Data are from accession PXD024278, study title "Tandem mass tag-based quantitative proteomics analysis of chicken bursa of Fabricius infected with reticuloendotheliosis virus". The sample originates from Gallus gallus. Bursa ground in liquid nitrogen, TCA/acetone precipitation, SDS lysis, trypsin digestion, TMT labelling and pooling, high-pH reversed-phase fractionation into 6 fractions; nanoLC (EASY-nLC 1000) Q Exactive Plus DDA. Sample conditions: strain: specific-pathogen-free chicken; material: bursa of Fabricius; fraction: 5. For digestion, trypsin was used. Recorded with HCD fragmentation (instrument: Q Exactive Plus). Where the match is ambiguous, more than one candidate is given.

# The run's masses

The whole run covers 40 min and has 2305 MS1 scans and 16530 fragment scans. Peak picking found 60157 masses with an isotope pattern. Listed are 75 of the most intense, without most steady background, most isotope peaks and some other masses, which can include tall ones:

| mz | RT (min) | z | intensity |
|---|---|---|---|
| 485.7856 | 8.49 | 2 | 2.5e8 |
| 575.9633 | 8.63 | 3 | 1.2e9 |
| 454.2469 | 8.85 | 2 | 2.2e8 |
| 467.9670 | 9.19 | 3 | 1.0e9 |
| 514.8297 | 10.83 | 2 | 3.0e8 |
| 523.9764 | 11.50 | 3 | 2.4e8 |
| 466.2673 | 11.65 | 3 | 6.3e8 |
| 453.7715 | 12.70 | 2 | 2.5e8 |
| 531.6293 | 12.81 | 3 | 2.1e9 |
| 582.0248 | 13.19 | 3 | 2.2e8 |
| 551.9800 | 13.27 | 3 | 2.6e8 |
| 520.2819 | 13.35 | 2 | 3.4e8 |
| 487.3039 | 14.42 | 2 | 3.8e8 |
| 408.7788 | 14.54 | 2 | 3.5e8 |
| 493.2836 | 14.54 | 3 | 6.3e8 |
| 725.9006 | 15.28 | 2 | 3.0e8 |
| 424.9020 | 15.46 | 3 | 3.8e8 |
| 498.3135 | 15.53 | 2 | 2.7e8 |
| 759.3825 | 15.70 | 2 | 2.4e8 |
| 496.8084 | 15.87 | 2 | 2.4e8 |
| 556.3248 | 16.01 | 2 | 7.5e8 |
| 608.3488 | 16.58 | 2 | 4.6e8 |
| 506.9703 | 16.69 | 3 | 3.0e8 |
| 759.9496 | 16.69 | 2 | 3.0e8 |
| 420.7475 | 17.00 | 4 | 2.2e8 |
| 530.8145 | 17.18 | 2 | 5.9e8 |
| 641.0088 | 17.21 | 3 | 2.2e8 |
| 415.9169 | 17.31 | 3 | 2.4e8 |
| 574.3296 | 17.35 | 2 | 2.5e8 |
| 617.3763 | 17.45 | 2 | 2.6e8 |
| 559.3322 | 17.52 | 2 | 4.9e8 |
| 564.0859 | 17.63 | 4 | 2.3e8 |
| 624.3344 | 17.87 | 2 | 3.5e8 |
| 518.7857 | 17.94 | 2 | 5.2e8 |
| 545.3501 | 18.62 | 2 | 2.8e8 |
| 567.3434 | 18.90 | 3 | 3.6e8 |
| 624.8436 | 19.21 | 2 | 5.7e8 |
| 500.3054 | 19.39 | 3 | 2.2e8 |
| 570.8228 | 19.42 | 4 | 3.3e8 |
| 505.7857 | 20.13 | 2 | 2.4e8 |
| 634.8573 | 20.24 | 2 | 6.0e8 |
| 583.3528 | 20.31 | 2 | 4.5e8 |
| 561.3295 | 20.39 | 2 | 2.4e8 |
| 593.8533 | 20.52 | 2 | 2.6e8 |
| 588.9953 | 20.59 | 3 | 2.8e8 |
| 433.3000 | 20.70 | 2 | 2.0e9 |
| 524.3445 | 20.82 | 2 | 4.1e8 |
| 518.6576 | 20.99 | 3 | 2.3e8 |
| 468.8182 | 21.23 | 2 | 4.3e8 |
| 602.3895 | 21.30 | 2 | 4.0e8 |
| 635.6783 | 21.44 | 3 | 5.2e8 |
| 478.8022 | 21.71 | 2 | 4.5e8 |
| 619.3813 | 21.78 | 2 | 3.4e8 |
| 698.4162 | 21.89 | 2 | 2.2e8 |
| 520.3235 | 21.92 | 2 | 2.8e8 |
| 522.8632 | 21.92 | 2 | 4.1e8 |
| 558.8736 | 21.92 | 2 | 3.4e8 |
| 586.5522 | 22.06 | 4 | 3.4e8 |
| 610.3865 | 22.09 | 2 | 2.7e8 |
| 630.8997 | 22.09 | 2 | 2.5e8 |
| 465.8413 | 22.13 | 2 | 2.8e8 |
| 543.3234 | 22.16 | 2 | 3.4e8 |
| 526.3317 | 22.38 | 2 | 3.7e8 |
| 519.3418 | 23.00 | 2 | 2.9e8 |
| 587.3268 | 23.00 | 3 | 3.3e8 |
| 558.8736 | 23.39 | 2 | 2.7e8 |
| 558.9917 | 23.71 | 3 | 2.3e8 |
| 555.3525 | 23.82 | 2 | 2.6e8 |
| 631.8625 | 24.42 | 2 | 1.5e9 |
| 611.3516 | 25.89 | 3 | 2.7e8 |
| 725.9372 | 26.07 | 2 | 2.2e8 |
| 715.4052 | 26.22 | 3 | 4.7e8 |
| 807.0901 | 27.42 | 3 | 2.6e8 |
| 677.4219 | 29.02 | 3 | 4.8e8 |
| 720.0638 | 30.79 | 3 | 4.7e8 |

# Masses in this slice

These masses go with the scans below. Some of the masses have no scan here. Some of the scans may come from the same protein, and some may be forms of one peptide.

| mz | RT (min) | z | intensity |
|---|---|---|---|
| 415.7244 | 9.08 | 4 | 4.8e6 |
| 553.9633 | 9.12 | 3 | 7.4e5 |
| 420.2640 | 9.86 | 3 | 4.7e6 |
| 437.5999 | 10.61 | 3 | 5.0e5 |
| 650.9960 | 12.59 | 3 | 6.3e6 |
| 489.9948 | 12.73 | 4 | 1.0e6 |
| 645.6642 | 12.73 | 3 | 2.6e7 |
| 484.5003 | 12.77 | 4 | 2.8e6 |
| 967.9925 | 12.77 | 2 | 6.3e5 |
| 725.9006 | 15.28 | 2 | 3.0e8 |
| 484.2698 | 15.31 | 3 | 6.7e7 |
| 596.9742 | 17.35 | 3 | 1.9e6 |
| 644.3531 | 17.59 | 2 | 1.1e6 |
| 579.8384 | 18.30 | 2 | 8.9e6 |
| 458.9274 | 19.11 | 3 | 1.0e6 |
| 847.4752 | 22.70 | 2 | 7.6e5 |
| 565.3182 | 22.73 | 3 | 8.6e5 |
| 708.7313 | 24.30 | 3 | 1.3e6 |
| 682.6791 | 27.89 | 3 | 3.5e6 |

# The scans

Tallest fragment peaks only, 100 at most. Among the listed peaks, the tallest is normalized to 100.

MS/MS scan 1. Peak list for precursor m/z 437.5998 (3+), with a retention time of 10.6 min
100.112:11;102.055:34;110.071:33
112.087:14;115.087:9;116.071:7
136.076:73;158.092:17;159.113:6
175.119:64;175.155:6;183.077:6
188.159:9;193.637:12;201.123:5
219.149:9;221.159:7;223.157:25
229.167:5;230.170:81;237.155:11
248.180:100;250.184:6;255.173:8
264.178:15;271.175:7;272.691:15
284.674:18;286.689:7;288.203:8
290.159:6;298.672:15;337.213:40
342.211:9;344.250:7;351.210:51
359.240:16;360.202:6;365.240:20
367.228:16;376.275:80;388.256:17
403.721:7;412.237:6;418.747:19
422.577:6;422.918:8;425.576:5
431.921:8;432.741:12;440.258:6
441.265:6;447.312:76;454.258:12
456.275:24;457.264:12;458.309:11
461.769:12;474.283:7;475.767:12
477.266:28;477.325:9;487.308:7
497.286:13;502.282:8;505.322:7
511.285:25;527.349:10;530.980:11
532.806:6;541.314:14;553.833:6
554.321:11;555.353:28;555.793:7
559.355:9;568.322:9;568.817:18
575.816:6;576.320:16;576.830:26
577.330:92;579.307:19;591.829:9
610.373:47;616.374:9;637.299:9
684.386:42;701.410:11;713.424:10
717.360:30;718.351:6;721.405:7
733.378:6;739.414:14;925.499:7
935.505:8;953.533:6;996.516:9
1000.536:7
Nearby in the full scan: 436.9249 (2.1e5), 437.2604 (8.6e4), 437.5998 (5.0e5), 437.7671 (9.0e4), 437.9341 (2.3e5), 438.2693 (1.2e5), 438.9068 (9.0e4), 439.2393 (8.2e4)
Proposed peptide: (tmt)-RSVEYAK(tmt) (99%)
Ions assigned: y1 = 376.28; y2 = 447.31; y3 = 610.37; y4 = 739.41; b1 2+ = 193.64; b2 2+ = 237.16; b3 2+ = 286.69; b4 = 701.41; b4 2+ = 351.21; b5 2+ = 432.74; b6 = 935.51; y4-H2O = 721.41; y6-H2O 2+ = 454.26; b2-NH3 = 456.28; b4-NH3 = 684.39; prec-NH3 3+ = 431.92; imm. E = 102.06; imm. R-NH3 = 112.09; imm. Y = 136.08; tag ion = 230.17

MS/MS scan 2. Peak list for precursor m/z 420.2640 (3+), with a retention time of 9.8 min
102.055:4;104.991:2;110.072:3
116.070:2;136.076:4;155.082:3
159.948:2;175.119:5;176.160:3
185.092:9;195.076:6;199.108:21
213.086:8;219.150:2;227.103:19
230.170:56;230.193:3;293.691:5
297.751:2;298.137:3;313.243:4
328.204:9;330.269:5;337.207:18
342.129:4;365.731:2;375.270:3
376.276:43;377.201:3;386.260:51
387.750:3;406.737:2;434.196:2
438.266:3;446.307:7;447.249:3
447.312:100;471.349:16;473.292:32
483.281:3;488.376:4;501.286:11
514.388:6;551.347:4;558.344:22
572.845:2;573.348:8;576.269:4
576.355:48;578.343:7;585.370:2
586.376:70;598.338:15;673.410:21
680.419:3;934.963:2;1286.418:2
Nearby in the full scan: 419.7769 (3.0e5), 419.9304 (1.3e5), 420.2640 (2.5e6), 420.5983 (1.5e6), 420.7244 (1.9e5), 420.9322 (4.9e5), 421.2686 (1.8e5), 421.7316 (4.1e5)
Proposed peptide: IK(tmt)DPEAK(tmt) (99%)
Ions assigned: y1 = 376.28; y2 = 447.31; y3 = 576.36; y4 = 673.41; y4 2+ = 337.21; y6 2+ = 573.35; b2 = 471.35; b3 = 586.38; b3 2+ = 293.69; b5 2+ = 406.74; y3-H2O = 558.34; y4-H2O 2+ = 328.20; internal-DP-CO = 185.09; internal-PE-CO = 199.11; internal-DP = 213.09; internal-PE = 227.10; internal-PEA = 298.14; internal-DPE = 342.13; internal-K(tmt)D = 473.29; imm. E = 102.06; tag ion = 230.17

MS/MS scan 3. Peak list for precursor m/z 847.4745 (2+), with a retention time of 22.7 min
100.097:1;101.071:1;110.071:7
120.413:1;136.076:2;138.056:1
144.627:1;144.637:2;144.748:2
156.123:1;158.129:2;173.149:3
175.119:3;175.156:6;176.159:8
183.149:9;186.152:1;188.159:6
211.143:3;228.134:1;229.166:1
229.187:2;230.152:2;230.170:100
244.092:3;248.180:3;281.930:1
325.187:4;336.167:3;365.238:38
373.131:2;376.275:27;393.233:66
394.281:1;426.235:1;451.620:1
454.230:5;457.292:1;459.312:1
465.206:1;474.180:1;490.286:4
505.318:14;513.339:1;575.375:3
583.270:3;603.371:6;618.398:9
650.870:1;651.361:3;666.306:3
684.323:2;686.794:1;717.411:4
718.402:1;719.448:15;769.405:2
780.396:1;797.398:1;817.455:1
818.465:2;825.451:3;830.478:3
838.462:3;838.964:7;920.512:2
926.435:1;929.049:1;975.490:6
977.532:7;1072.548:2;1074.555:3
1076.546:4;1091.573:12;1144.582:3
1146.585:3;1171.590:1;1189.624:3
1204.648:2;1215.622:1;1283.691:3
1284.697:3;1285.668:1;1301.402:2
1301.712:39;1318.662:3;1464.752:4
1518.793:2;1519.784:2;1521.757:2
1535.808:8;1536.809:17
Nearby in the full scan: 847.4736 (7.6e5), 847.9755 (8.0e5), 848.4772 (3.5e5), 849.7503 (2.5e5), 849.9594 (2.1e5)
Proposed peptide: (tmt)-YPINEETLEK(tmt) (99%)
Ions assigned: y1 = 376.28; y2 = 505.32; y3 = 618.40; y4 = 719.45; y6 = 977.53; y7 = 1091.57; y8 = 1204.65; y9 = 1301.71; y9 2+ = 651.36; b1 = 393.23; b2 = 490.29; b3 = 603.37; b4 = 717.41; b6 = 975.49; b7 = 1076.55; b8 = 1189.62; b9 = 1318.66; y5-H2O = 830.48; y7-NH3 = 1074.56; y9-H2O = 1283.69; y9-NH3 = 1284.70; a1 = 365.24; a3 = 575.38; prec-H2O 2+ = 838.46; prec-NH3 2+ = 838.96; internal-PI-CO = 183.15; internal-PI = 211.14; internal-IN = 228.13; internal-NE = 244.09; internal-PIN = 325.19; internal-NEE = 373.13; internal-PINE = 454.23; internal-NEET = 474.18; internal-PINEE = 583.27; imm. Y = 136.08; tag ion = 230.17

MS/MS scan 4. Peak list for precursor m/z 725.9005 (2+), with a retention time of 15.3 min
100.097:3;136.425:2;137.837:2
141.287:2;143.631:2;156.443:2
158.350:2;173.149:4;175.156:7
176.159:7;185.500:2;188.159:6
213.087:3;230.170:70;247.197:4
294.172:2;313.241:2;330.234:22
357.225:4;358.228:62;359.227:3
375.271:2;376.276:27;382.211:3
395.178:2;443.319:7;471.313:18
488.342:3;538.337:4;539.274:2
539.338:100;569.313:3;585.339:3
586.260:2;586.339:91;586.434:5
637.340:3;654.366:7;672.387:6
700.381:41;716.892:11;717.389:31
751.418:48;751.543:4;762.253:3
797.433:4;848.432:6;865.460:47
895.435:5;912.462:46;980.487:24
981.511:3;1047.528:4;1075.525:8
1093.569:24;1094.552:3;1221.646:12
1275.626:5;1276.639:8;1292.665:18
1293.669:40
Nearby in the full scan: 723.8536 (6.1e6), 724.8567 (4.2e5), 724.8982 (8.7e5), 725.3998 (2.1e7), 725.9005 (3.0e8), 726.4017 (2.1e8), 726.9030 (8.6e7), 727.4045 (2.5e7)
Proposed peptide: (tmt)-QIDNPDYK(tmt) (99%)
Ions assigned: y1 = 376.28; y2 = 539.34; y3 = 654.37; y4 = 751.42; y5 = 865.46; y6 = 980.49; y7 = 1093.57; b1 = 358.23; b2 = 471.31; b3 = 586.34; b4 = 700.38; b5 = 797.43; b6 = 912.46; b7 = 1075.53; y3-NH3 = 637.34; y5-NH3 = 848.43; b3-NH3 = 569.31; b6-NH3 = 895.44; a1 = 330.23; a2 = 443.32; a4 = 672.39; a7 = 1047.53; prec-H2O 2+ = 716.89; prec-NH3 2+ = 717.39; internal-PD = 213.09; tag ion = 230.17

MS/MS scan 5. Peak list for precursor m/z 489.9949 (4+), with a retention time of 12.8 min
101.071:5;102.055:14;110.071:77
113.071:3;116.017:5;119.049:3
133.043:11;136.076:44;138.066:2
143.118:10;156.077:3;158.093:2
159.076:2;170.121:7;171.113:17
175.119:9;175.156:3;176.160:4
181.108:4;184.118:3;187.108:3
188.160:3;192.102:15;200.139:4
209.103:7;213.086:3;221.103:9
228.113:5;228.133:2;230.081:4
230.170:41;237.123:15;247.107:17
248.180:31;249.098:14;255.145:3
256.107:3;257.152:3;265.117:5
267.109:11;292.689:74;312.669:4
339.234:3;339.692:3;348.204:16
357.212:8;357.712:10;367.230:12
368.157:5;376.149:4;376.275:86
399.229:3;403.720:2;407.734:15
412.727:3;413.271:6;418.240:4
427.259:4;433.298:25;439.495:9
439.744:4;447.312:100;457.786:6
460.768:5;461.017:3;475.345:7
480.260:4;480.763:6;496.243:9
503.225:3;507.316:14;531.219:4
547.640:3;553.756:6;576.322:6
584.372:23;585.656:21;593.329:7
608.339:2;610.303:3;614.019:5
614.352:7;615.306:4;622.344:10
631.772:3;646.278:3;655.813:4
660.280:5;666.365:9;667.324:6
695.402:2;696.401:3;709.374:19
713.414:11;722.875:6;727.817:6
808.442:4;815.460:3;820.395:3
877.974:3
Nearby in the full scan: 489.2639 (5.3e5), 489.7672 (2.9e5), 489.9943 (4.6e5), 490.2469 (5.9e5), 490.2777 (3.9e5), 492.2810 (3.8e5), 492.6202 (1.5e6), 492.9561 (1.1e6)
Proposed peptide: (tmt)-HEQNIDC(cam)GGGYVK(tmt) and a sodium ion in place of a proton (+21.982 Da), position not fixed by the fragments (90%)
Ions assigned: y1 = 376.28; y2 = 475.35; y8 2+ = 553.76; y9 2+ = 610.30; y10 2+ = 667.32; b1 = 367.23; b1 2+ = 184.12; b3 2+ = 312.67; b9 2+ = 631.77; b10 2+ = 660.28; a1 = 339.23; imm. Q = 101.07; imm. E = 102.06; imm. H = 110.07; imm. C(cam) = 133.04; imm. Y = 136.08; tag ion = 230.17

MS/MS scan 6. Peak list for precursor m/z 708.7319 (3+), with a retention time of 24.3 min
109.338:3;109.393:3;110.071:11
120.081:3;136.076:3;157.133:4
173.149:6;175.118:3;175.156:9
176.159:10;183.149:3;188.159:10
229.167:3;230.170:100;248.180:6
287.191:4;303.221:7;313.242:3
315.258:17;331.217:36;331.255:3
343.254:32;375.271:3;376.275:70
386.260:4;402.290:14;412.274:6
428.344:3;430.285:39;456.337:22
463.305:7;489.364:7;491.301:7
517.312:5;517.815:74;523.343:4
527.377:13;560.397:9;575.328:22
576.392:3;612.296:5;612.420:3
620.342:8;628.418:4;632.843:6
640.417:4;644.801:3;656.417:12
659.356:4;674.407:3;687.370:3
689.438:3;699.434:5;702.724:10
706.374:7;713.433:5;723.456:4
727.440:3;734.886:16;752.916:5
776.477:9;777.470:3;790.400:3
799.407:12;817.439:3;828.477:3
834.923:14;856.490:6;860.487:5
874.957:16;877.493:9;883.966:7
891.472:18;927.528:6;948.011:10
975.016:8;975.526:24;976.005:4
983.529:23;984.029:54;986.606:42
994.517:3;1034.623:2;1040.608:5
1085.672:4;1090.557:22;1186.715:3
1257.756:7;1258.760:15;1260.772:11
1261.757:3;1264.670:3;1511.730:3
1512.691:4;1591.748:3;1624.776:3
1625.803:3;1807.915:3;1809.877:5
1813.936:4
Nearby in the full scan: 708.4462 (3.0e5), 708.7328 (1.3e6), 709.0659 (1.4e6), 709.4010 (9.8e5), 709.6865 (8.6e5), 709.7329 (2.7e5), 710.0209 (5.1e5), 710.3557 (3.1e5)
Proposed peptide: (tmt)-LLAEGFDDGK(tmt)EDK(tmt) (99%)
Ions assigned: y1 = 376.28; y2 = 491.30; y3 = 620.34; y5 = 1034.62; y5 2+ = 517.82; y6 2+ = 575.33; y7 = 1264.67; y7 2+ = 632.84; y8 2+ = 706.37; y9 2+ = 734.89; y10 2+ = 799.41; y11 2+ = 834.92; y12 2+ = 891.47; b1 = 343.25; b2 = 456.34; b3 = 527.38; b4 = 656.42; b5 = 713.43; b7 = 975.53; b8 = 1090.56; b10 2+ = 752.92; b11 2+ = 817.44; b12 2+ = 874.96; y10-H2O 2+ = 790.40; a1 = 315.26; a2 = 428.34; a4 = 628.42; prec-H2O 3+ = 702.72; internal-DGK(tmt)E = 659.36; imm. F = 120.08; tag ion = 230.17

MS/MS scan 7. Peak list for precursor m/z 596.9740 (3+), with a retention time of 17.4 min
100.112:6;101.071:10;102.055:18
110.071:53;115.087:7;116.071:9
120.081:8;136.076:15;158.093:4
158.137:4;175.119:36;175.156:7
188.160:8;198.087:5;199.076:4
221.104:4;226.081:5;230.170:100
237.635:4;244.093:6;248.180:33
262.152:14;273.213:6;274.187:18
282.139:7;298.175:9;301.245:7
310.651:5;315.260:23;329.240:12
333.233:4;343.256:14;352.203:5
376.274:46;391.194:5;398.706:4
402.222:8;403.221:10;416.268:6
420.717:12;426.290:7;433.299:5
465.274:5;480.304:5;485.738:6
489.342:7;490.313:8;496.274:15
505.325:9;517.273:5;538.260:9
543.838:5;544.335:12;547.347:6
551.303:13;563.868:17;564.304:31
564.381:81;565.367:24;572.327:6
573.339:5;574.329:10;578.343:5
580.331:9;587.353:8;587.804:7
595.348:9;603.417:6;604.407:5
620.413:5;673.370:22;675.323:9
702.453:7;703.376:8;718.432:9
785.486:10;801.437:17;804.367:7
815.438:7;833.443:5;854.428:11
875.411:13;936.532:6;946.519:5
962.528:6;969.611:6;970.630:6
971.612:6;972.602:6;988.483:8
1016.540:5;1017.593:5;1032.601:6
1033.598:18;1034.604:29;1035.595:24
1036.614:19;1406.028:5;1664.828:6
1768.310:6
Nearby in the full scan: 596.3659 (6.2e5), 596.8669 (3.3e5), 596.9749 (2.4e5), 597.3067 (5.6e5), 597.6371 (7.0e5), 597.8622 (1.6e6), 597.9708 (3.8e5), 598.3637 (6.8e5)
Proposed peptide: (tmt)-VSQEQLAEHFESR (99%)
Ions assigned: y1 = 175.12; y2 = 262.15; y3 = 391.19; y4 = 538.26; y5 = 675.32; y6 = 804.37; y7 = 875.41; y8 = 988.48; b1 = 329.24; b2 = 416.27; b3 = 544.34; b4 = 673.37; b5 = 801.44; y1-NH3 = 158.09; y8-H2O 2+ = 485.74; a1 = 301.25; imm. Q = 101.07; imm. E = 102.06; imm. H = 110.07; imm. F = 120.08; tag ion = 230.17

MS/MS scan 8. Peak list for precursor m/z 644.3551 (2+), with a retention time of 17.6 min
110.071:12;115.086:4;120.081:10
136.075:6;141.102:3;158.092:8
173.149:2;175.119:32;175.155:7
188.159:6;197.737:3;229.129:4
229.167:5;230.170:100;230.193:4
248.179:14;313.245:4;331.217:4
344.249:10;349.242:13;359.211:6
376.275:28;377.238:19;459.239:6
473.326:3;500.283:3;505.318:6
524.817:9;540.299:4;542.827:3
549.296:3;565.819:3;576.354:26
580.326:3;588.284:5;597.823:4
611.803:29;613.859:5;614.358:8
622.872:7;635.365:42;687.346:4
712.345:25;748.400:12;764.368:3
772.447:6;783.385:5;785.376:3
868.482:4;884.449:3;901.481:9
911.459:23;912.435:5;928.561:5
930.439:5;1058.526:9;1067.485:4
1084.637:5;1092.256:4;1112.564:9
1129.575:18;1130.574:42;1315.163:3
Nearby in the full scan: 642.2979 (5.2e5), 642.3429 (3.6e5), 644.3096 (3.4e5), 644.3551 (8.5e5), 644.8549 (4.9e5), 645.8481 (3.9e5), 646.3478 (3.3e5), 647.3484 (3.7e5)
Proposed peptide: (tmt)-FYGDAEK(tmt) (95%)
Ions assigned: y1 = 376.28; y2 = 505.32; y3 = 576.35; y5 = 748.40; y6 = 911.46; b1 = 377.24; b2 = 540.30; b4 = 712.35; b5 = 783.39; b6 = 912.44; a1 = 349.24; imm. F = 120.08; imm. Y = 136.08; tag ion = 230.17

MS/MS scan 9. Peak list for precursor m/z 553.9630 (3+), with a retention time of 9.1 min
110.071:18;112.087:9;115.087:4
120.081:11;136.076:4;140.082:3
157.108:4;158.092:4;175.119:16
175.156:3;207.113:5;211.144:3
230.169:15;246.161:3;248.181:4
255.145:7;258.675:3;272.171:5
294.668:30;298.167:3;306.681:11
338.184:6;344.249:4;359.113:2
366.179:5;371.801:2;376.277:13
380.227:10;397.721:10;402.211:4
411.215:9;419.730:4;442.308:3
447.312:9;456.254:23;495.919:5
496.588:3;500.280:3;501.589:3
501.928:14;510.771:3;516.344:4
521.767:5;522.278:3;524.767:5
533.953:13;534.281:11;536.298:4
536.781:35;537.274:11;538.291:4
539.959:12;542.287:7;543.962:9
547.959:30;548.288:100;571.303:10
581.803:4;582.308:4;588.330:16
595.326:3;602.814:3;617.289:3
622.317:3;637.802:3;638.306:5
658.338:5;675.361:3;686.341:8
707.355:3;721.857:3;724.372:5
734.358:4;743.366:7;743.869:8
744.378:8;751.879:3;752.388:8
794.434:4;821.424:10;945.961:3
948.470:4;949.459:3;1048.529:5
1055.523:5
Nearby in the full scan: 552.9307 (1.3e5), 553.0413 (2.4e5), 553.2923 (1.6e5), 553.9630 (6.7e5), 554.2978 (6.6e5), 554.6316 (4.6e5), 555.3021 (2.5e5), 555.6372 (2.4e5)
Proposed peptide: (tmt)-RSDSFPERPSPR (99%)
Ions assigned: y1 = 175.12; y2 = 272.17; y4 = 456.25; y5 2+ = 306.68; y7 2+ = 419.73; y9 2+ = 536.78; y11 2+ = 637.80; b3 = 588.33; b3 2+ = 294.67; b4 = 675.36; b4 2+ = 338.18; b7 = 1048.53; b7 2+ = 524.77; b8 2+ = 602.81; y1-H2O = 157.11; y1-NH3 = 158.09; y2-NH3 = 255.15; y5-NH3 = 595.33; y5-NH3 2+ = 298.17; y6-NH3 = 724.37; y7-NH3 = 821.42; y7-NH3 2+ = 411.22; y9-NH3 = 1055.52; b3-NH3 = 571.30; b4-NH3 = 658.34; b10-NH3 2+ = 686.34; prec-H2O 3+ = 547.96; prec-NH3 3+ = 548.29; imm. R-NH3 = 112.09; imm. F = 120.08; tag ion = 230.17; y11 2+ 13C = 638.31

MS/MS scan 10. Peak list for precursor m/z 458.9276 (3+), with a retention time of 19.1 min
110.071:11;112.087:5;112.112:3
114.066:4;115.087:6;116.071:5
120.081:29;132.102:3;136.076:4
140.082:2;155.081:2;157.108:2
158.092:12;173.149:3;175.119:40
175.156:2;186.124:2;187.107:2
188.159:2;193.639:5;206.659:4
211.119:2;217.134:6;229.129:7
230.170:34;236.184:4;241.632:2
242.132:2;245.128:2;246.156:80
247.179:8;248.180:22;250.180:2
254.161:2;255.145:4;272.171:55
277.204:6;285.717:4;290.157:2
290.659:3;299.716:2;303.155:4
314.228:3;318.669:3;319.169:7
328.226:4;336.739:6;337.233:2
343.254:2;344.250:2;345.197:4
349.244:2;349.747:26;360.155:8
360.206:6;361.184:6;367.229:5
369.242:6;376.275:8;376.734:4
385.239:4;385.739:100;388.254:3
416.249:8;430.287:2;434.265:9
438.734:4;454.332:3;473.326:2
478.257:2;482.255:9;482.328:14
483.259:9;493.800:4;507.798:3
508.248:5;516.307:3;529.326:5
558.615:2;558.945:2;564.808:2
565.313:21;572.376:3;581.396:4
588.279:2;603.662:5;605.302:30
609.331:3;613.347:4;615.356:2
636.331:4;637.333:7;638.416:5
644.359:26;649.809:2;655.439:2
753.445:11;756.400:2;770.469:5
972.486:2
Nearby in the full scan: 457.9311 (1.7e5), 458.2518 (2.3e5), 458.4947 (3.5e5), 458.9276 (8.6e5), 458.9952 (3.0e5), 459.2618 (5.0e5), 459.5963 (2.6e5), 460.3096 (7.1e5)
Proposed peptide: (tmt)-RLVGDPFDAR (99%)
Ions assigned: y1 = 175.12; y2 = 246.16; y3 = 361.18; y4 = 508.25; y5 = 605.30; y5 2+ = 303.16; b1 2+ = 193.64; b2 2+ = 250.18; b3 2+ = 299.72; b4 = 655.44; b4 2+ = 328.23; b5 = 770.47; b5 2+ = 385.74; b6 2+ = 434.27; b7 2+ = 507.80; b8 2+ = 565.31; y1-H2O = 157.11; y1-NH3 = 158.09; y2-NH3 = 229.13; y5-NH3 = 588.28; b2-NH3 = 482.33; b3-NH3 = 581.40; b4-NH3 = 638.42; b5-NH3 = 753.45; b5-H2O 2+ = 376.73; internal-PF-CO = 217.13; internal-PF = 245.13; internal-DPF = 360.16; imm. R-NH3 = 112.09; imm. F = 120.08; tag ion = 230.17

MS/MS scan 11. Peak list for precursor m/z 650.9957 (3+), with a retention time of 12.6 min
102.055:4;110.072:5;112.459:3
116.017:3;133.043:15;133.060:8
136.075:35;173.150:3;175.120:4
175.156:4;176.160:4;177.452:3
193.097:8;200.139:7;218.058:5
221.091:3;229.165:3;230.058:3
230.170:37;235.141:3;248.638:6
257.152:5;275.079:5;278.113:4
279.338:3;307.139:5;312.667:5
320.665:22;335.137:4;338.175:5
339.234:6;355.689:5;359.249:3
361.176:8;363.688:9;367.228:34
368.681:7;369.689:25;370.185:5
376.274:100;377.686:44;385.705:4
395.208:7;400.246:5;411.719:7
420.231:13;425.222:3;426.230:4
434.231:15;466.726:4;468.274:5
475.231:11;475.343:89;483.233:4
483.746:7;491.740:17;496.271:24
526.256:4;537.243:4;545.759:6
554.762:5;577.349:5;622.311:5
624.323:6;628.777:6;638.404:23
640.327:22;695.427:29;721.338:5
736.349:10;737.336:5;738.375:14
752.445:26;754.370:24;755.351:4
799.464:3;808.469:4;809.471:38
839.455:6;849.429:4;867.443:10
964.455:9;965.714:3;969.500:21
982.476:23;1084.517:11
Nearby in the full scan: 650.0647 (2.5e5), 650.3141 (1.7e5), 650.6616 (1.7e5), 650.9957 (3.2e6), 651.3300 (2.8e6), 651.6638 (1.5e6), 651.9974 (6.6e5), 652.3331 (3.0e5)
Proposed peptide: unidentified

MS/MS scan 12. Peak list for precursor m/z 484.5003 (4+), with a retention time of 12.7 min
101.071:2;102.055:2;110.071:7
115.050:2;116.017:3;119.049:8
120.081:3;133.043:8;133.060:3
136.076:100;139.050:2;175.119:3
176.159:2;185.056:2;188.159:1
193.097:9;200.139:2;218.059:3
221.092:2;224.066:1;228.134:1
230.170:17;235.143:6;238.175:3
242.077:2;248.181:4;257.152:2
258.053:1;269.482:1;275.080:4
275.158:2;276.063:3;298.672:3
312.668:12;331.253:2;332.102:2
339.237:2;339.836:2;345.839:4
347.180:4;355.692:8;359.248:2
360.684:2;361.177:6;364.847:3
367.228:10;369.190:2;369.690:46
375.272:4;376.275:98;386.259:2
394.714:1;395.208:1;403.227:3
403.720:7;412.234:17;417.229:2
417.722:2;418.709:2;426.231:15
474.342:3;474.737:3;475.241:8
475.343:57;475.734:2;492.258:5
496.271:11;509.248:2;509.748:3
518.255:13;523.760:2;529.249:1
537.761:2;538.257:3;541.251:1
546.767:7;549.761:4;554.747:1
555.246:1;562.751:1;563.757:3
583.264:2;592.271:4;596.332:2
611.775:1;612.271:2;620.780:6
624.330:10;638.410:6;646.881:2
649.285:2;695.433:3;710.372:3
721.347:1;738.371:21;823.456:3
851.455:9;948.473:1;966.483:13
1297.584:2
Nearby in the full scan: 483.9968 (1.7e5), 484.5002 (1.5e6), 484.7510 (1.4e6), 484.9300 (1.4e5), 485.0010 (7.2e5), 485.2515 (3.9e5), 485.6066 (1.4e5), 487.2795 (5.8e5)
Compared with scan 5, the neutral mass is about 21.98 Da lighter. Recurring here: scan 5's b1, b3 2+, y1 and y2. Moved by the same mass, divided by the ion's charge: scan 5's b9 2+ to 620.78.
Proposed peptide: (tmt)-HEQNIDC(cam)GGGYVK(tmt) (99%)
Ions assigned: y1 = 376.28; y2 = 475.34; y2 2+ = 238.18; y3 = 638.41; y4 = 695.43; b1 = 367.23; b2 = 496.27; b3 = 624.33; b3 2+ = 312.67; b4 = 738.37; b4 2+ = 369.69; b5 = 851.46; b5 2+ = 426.23; b6 = 966.48; b7 2+ = 563.76; b8 2+ = 592.27; b9 2+ = 620.78; b10 = 1297.58; y1-NH3 = 359.25; b4-NH3 = 721.35; b4-H2O 2+ = 360.68; b4-NH3 2+ = 361.18; b5-H2O 2+ = 417.23; b5-NH3 2+ = 417.72; b6-H2O = 948.47; b6-H2O 2+ = 474.74; b7-NH3 2+ = 555.25; b8-H2O 2+ = 583.26; b9-H2O 2+ = 611.78; b9-NH3 2+ = 612.27; a1 = 339.24; a3 = 596.33; a5 = 823.46; internal-GG = 115.05; internal-GY-CO = 193.10; internal-NI-CO = 200.14; internal-C(cam)G = 218.06; internal-GY = 221.09; internal-NI = 228.13; internal-C(cam)GG = 275.08; internal-DC(cam) = 276.06; internal-C(cam)GGG = 332.10; imm. Q = 101.07; imm. E = 102.06; imm. H = 110.07; imm. C(cam) = 133.04; imm. Y = 136.08; tag ion = 230.17

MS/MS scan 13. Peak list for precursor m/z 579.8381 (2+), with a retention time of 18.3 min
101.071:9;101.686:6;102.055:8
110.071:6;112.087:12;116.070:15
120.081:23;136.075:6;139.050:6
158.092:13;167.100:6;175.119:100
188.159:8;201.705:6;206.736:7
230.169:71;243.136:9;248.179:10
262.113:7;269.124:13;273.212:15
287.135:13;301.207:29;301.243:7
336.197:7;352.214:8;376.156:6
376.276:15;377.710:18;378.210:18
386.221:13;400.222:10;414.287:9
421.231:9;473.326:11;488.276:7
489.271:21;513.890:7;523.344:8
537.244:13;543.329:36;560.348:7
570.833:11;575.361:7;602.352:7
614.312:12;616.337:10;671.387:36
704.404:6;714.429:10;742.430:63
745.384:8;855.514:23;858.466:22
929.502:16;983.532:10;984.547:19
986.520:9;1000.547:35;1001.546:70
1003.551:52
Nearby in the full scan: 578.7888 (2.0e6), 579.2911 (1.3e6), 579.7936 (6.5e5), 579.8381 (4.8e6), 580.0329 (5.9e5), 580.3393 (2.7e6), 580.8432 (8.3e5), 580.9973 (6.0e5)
Proposed peptide: (tmt)-ALEQALER (99%)
Ions assigned: y1 = 175.12; y4 = 488.28; y5 = 616.34; y6 = 745.38; y7 = 858.47; b1 = 301.21; b2 = 414.29; b3 = 543.33; b4 = 671.39; b5 = 742.43; b6 = 855.51; b7 = 984.55; y1-NH3 = 158.09; y2-NH3 = 287.14; y3-NH3 = 400.22; y7-NH3 2+ = 421.23; a1 = 273.21; a5 = 714.43; prec-H2O 2+ = 570.83; imm. Q = 101.07; imm. E = 102.06; imm. R-NH3 = 112.09; tag ion = 230.17

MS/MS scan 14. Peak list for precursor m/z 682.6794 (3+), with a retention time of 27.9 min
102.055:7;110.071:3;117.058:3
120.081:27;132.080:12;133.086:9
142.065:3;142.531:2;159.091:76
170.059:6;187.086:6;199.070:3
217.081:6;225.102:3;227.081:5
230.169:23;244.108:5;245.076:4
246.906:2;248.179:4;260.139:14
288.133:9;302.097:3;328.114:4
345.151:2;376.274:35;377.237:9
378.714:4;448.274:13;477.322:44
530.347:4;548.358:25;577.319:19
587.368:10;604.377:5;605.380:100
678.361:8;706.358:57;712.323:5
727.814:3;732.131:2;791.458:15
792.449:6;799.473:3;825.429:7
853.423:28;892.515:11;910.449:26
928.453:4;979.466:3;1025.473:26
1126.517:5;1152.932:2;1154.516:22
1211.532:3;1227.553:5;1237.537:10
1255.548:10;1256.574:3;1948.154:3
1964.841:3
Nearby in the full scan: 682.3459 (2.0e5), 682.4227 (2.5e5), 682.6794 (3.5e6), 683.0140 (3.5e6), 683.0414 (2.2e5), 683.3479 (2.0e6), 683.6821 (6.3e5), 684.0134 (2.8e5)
Proposed peptide: (tmt)-FAEEFGN(deam)ETWGATK(tmt) (99%)
Ions assigned: y1 = 376.27; y2 = 477.32; y3 = 548.36; y4 = 605.38; y5 = 791.46; b1 = 377.24; b2 = 448.27; b3 = 577.32; b4 = 706.36; b5 = 853.42; b6 = 910.45; b7 = 1025.47; b8 = 1154.52; y3-H2O = 530.35; y4-H2O = 587.37; a4 = 678.36; a5 = 825.43; a8 = 1126.52; internal-N(deam)E-CO = 217.08; internal-WG = 244.11; internal-N(deam)E = 245.08; internal-TW-CO = 260.14; internal-TW = 288.13; internal-GN(deam)E = 302.10; imm. E = 102.06; imm. F = 120.08; imm. W = 159.09; tag ion = 230.17

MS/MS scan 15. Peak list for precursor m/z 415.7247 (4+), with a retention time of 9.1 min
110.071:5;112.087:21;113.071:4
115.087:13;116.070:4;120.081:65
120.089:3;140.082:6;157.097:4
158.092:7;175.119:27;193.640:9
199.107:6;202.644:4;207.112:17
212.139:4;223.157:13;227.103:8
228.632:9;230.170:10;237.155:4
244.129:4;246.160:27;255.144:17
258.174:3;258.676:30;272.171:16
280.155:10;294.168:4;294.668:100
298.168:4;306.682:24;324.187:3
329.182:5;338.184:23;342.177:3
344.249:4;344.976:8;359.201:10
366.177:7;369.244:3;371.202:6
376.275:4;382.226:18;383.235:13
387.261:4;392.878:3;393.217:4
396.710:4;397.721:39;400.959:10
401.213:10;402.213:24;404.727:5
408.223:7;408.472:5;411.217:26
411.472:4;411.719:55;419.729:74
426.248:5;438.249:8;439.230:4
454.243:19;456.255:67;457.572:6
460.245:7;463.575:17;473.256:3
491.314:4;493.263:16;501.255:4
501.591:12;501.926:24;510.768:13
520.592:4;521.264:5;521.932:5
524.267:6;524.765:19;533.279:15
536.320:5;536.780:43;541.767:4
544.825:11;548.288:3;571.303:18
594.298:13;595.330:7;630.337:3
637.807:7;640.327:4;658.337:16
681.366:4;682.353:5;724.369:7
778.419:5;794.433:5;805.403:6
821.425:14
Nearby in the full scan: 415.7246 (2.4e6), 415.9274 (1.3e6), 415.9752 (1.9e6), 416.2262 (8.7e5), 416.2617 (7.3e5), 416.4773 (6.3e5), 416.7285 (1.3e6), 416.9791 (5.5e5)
The same neutral mass as scan 9, in a different charge state and at about the same time. Shared peaks include scan 9's b7 2+, y1, y2, y4, y5 2+, y7 2+, y9 2+ and y11 2+.
Proposed peptide: (tmt)-RSDSFPERPSPR (99%)
Ions assigned: y1 = 175.12; y2 = 272.17; y3 = 359.20; y4 = 456.26; y4 2+ = 228.63; y5 2+ = 306.68; y6 2+ = 371.20; y7 2+ = 419.73; y7 3+ = 280.16; y8 2+ = 493.26; y8 3+ = 329.18; y9 2+ = 536.78; y10 2+ = 594.30; y11 2+ = 637.81; b1 2+ = 193.64; b2 2+ = 237.16; b3 2+ = 294.67; b4 2+ = 338.18; b5 2+ = 411.72; b6 2+ = 460.25; b7 2+ = 524.77; b8 3+ = 402.21; b10 3+ = 463.58; y1-NH3 = 158.09; y2-NH3 = 255.14; y3-NH3 = 342.18; y4-H2O = 438.25; y4-NH3 = 439.23; y5-NH3 = 595.33; y5-NH3 2+ = 298.17; y6-NH3 = 724.37; y7-NH3 = 821.43; b3-NH3 = 571.30; b4-NH3 = 658.34; b5-NH3 = 805.40; prec-H2O 4+ = 411.22; prec-NH3 4+ = 411.47; internal-PE-CO = 199.11; internal-PE = 227.10; imm. R-NH3 = 112.09; imm. F = 120.08; tag ion = 230.17

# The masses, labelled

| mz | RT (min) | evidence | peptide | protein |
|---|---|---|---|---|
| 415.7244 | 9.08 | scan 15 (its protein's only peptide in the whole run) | (tmt)-RSDSFPERPSPR | NELFE (rests on one peptide) |
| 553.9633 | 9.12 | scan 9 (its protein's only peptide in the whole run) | (tmt)-RSDSFPERPSPR | NELFE (rests on one peptide) |
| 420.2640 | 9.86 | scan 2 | IK(tmt)DPEAK(tmt) | Calreticulin (Q6EE32) |
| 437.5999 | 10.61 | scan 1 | (tmt)-RSVEYAK(tmt) | ALDH1A3 |
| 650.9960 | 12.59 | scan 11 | no label | - |
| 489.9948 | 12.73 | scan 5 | (tmt)-HEQNIDC(cam)GGGYVK(tmt), carrying a sodium ion in place of a proton (+21.982 Da) at an undetermined site | Calreticulin (Q6EE32) |
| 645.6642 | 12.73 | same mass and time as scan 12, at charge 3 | (tmt)-HEQNIDC(cam)GGGYVK(tmt) | Calreticulin (Q6EE32) |
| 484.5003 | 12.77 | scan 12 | (tmt)-HEQNIDC(cam)GGGYVK(tmt) | Calreticulin (Q6EE32) |
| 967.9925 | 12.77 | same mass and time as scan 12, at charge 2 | (tmt)-HEQNIDC(cam)GGGYVK(tmt) | Calreticulin (Q6EE32) |
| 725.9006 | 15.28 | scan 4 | (tmt)-QIDNPDYK(tmt) | Calreticulin (Q6EE32) |
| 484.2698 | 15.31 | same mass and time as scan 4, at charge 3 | (tmt)-QIDNPDYK(tmt) | Calreticulin (Q6EE32) |
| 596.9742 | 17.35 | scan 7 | (tmt)-VSQEQLAEHFESR | PLCG1 |
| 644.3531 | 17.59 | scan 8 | (tmt)-FYGDAEK(tmt) | Calreticulin (Q6EE32) |
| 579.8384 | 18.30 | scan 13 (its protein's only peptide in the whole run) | (tmt)-ALEQALER | ANPEP (rests on one peptide) |
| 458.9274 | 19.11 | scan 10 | (tmt)-RLVGDPFDAR | ALDH1A3 |
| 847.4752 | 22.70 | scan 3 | (tmt)-YPINEETLEK(tmt) | PLCG1 |
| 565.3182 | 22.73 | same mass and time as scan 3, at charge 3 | (tmt)-YPINEETLEK(tmt) | PLCG1 |
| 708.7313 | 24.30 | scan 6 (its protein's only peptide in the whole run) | (tmt)-LLAEGFDDGK(tmt)EDK(tmt) | AP4E1 (rests on one peptide) |
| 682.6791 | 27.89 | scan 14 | (tmt)-FAEEFGN(deam)ETWGATK(tmt) | Calreticulin (Q6EE32) |

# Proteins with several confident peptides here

- Scans 1 and 10: 2 peptides of Aldehyde dehydrogenase (ALDH1A3, A0A8V0Z2F8). These scans cover residues 343-349 and 351-360 of its 522 residues.
- Scans 2, 4, 5, 8, 12 and 14: 5 peptides of Calreticulin (Q6EE32). These scans cover residues 58-64, 101-113, 210-216, 281-288 and 340-353 of its 404 residues.
- Scans 3 and 7: 2 peptides of 1-phosphatidylinositol 4,5-bisphosphate phosphodiesterase gamma (PLCG1, A0A8V0ZHR0). These scans cover residues 741-750 and 1250-1262 of its 1278 residues.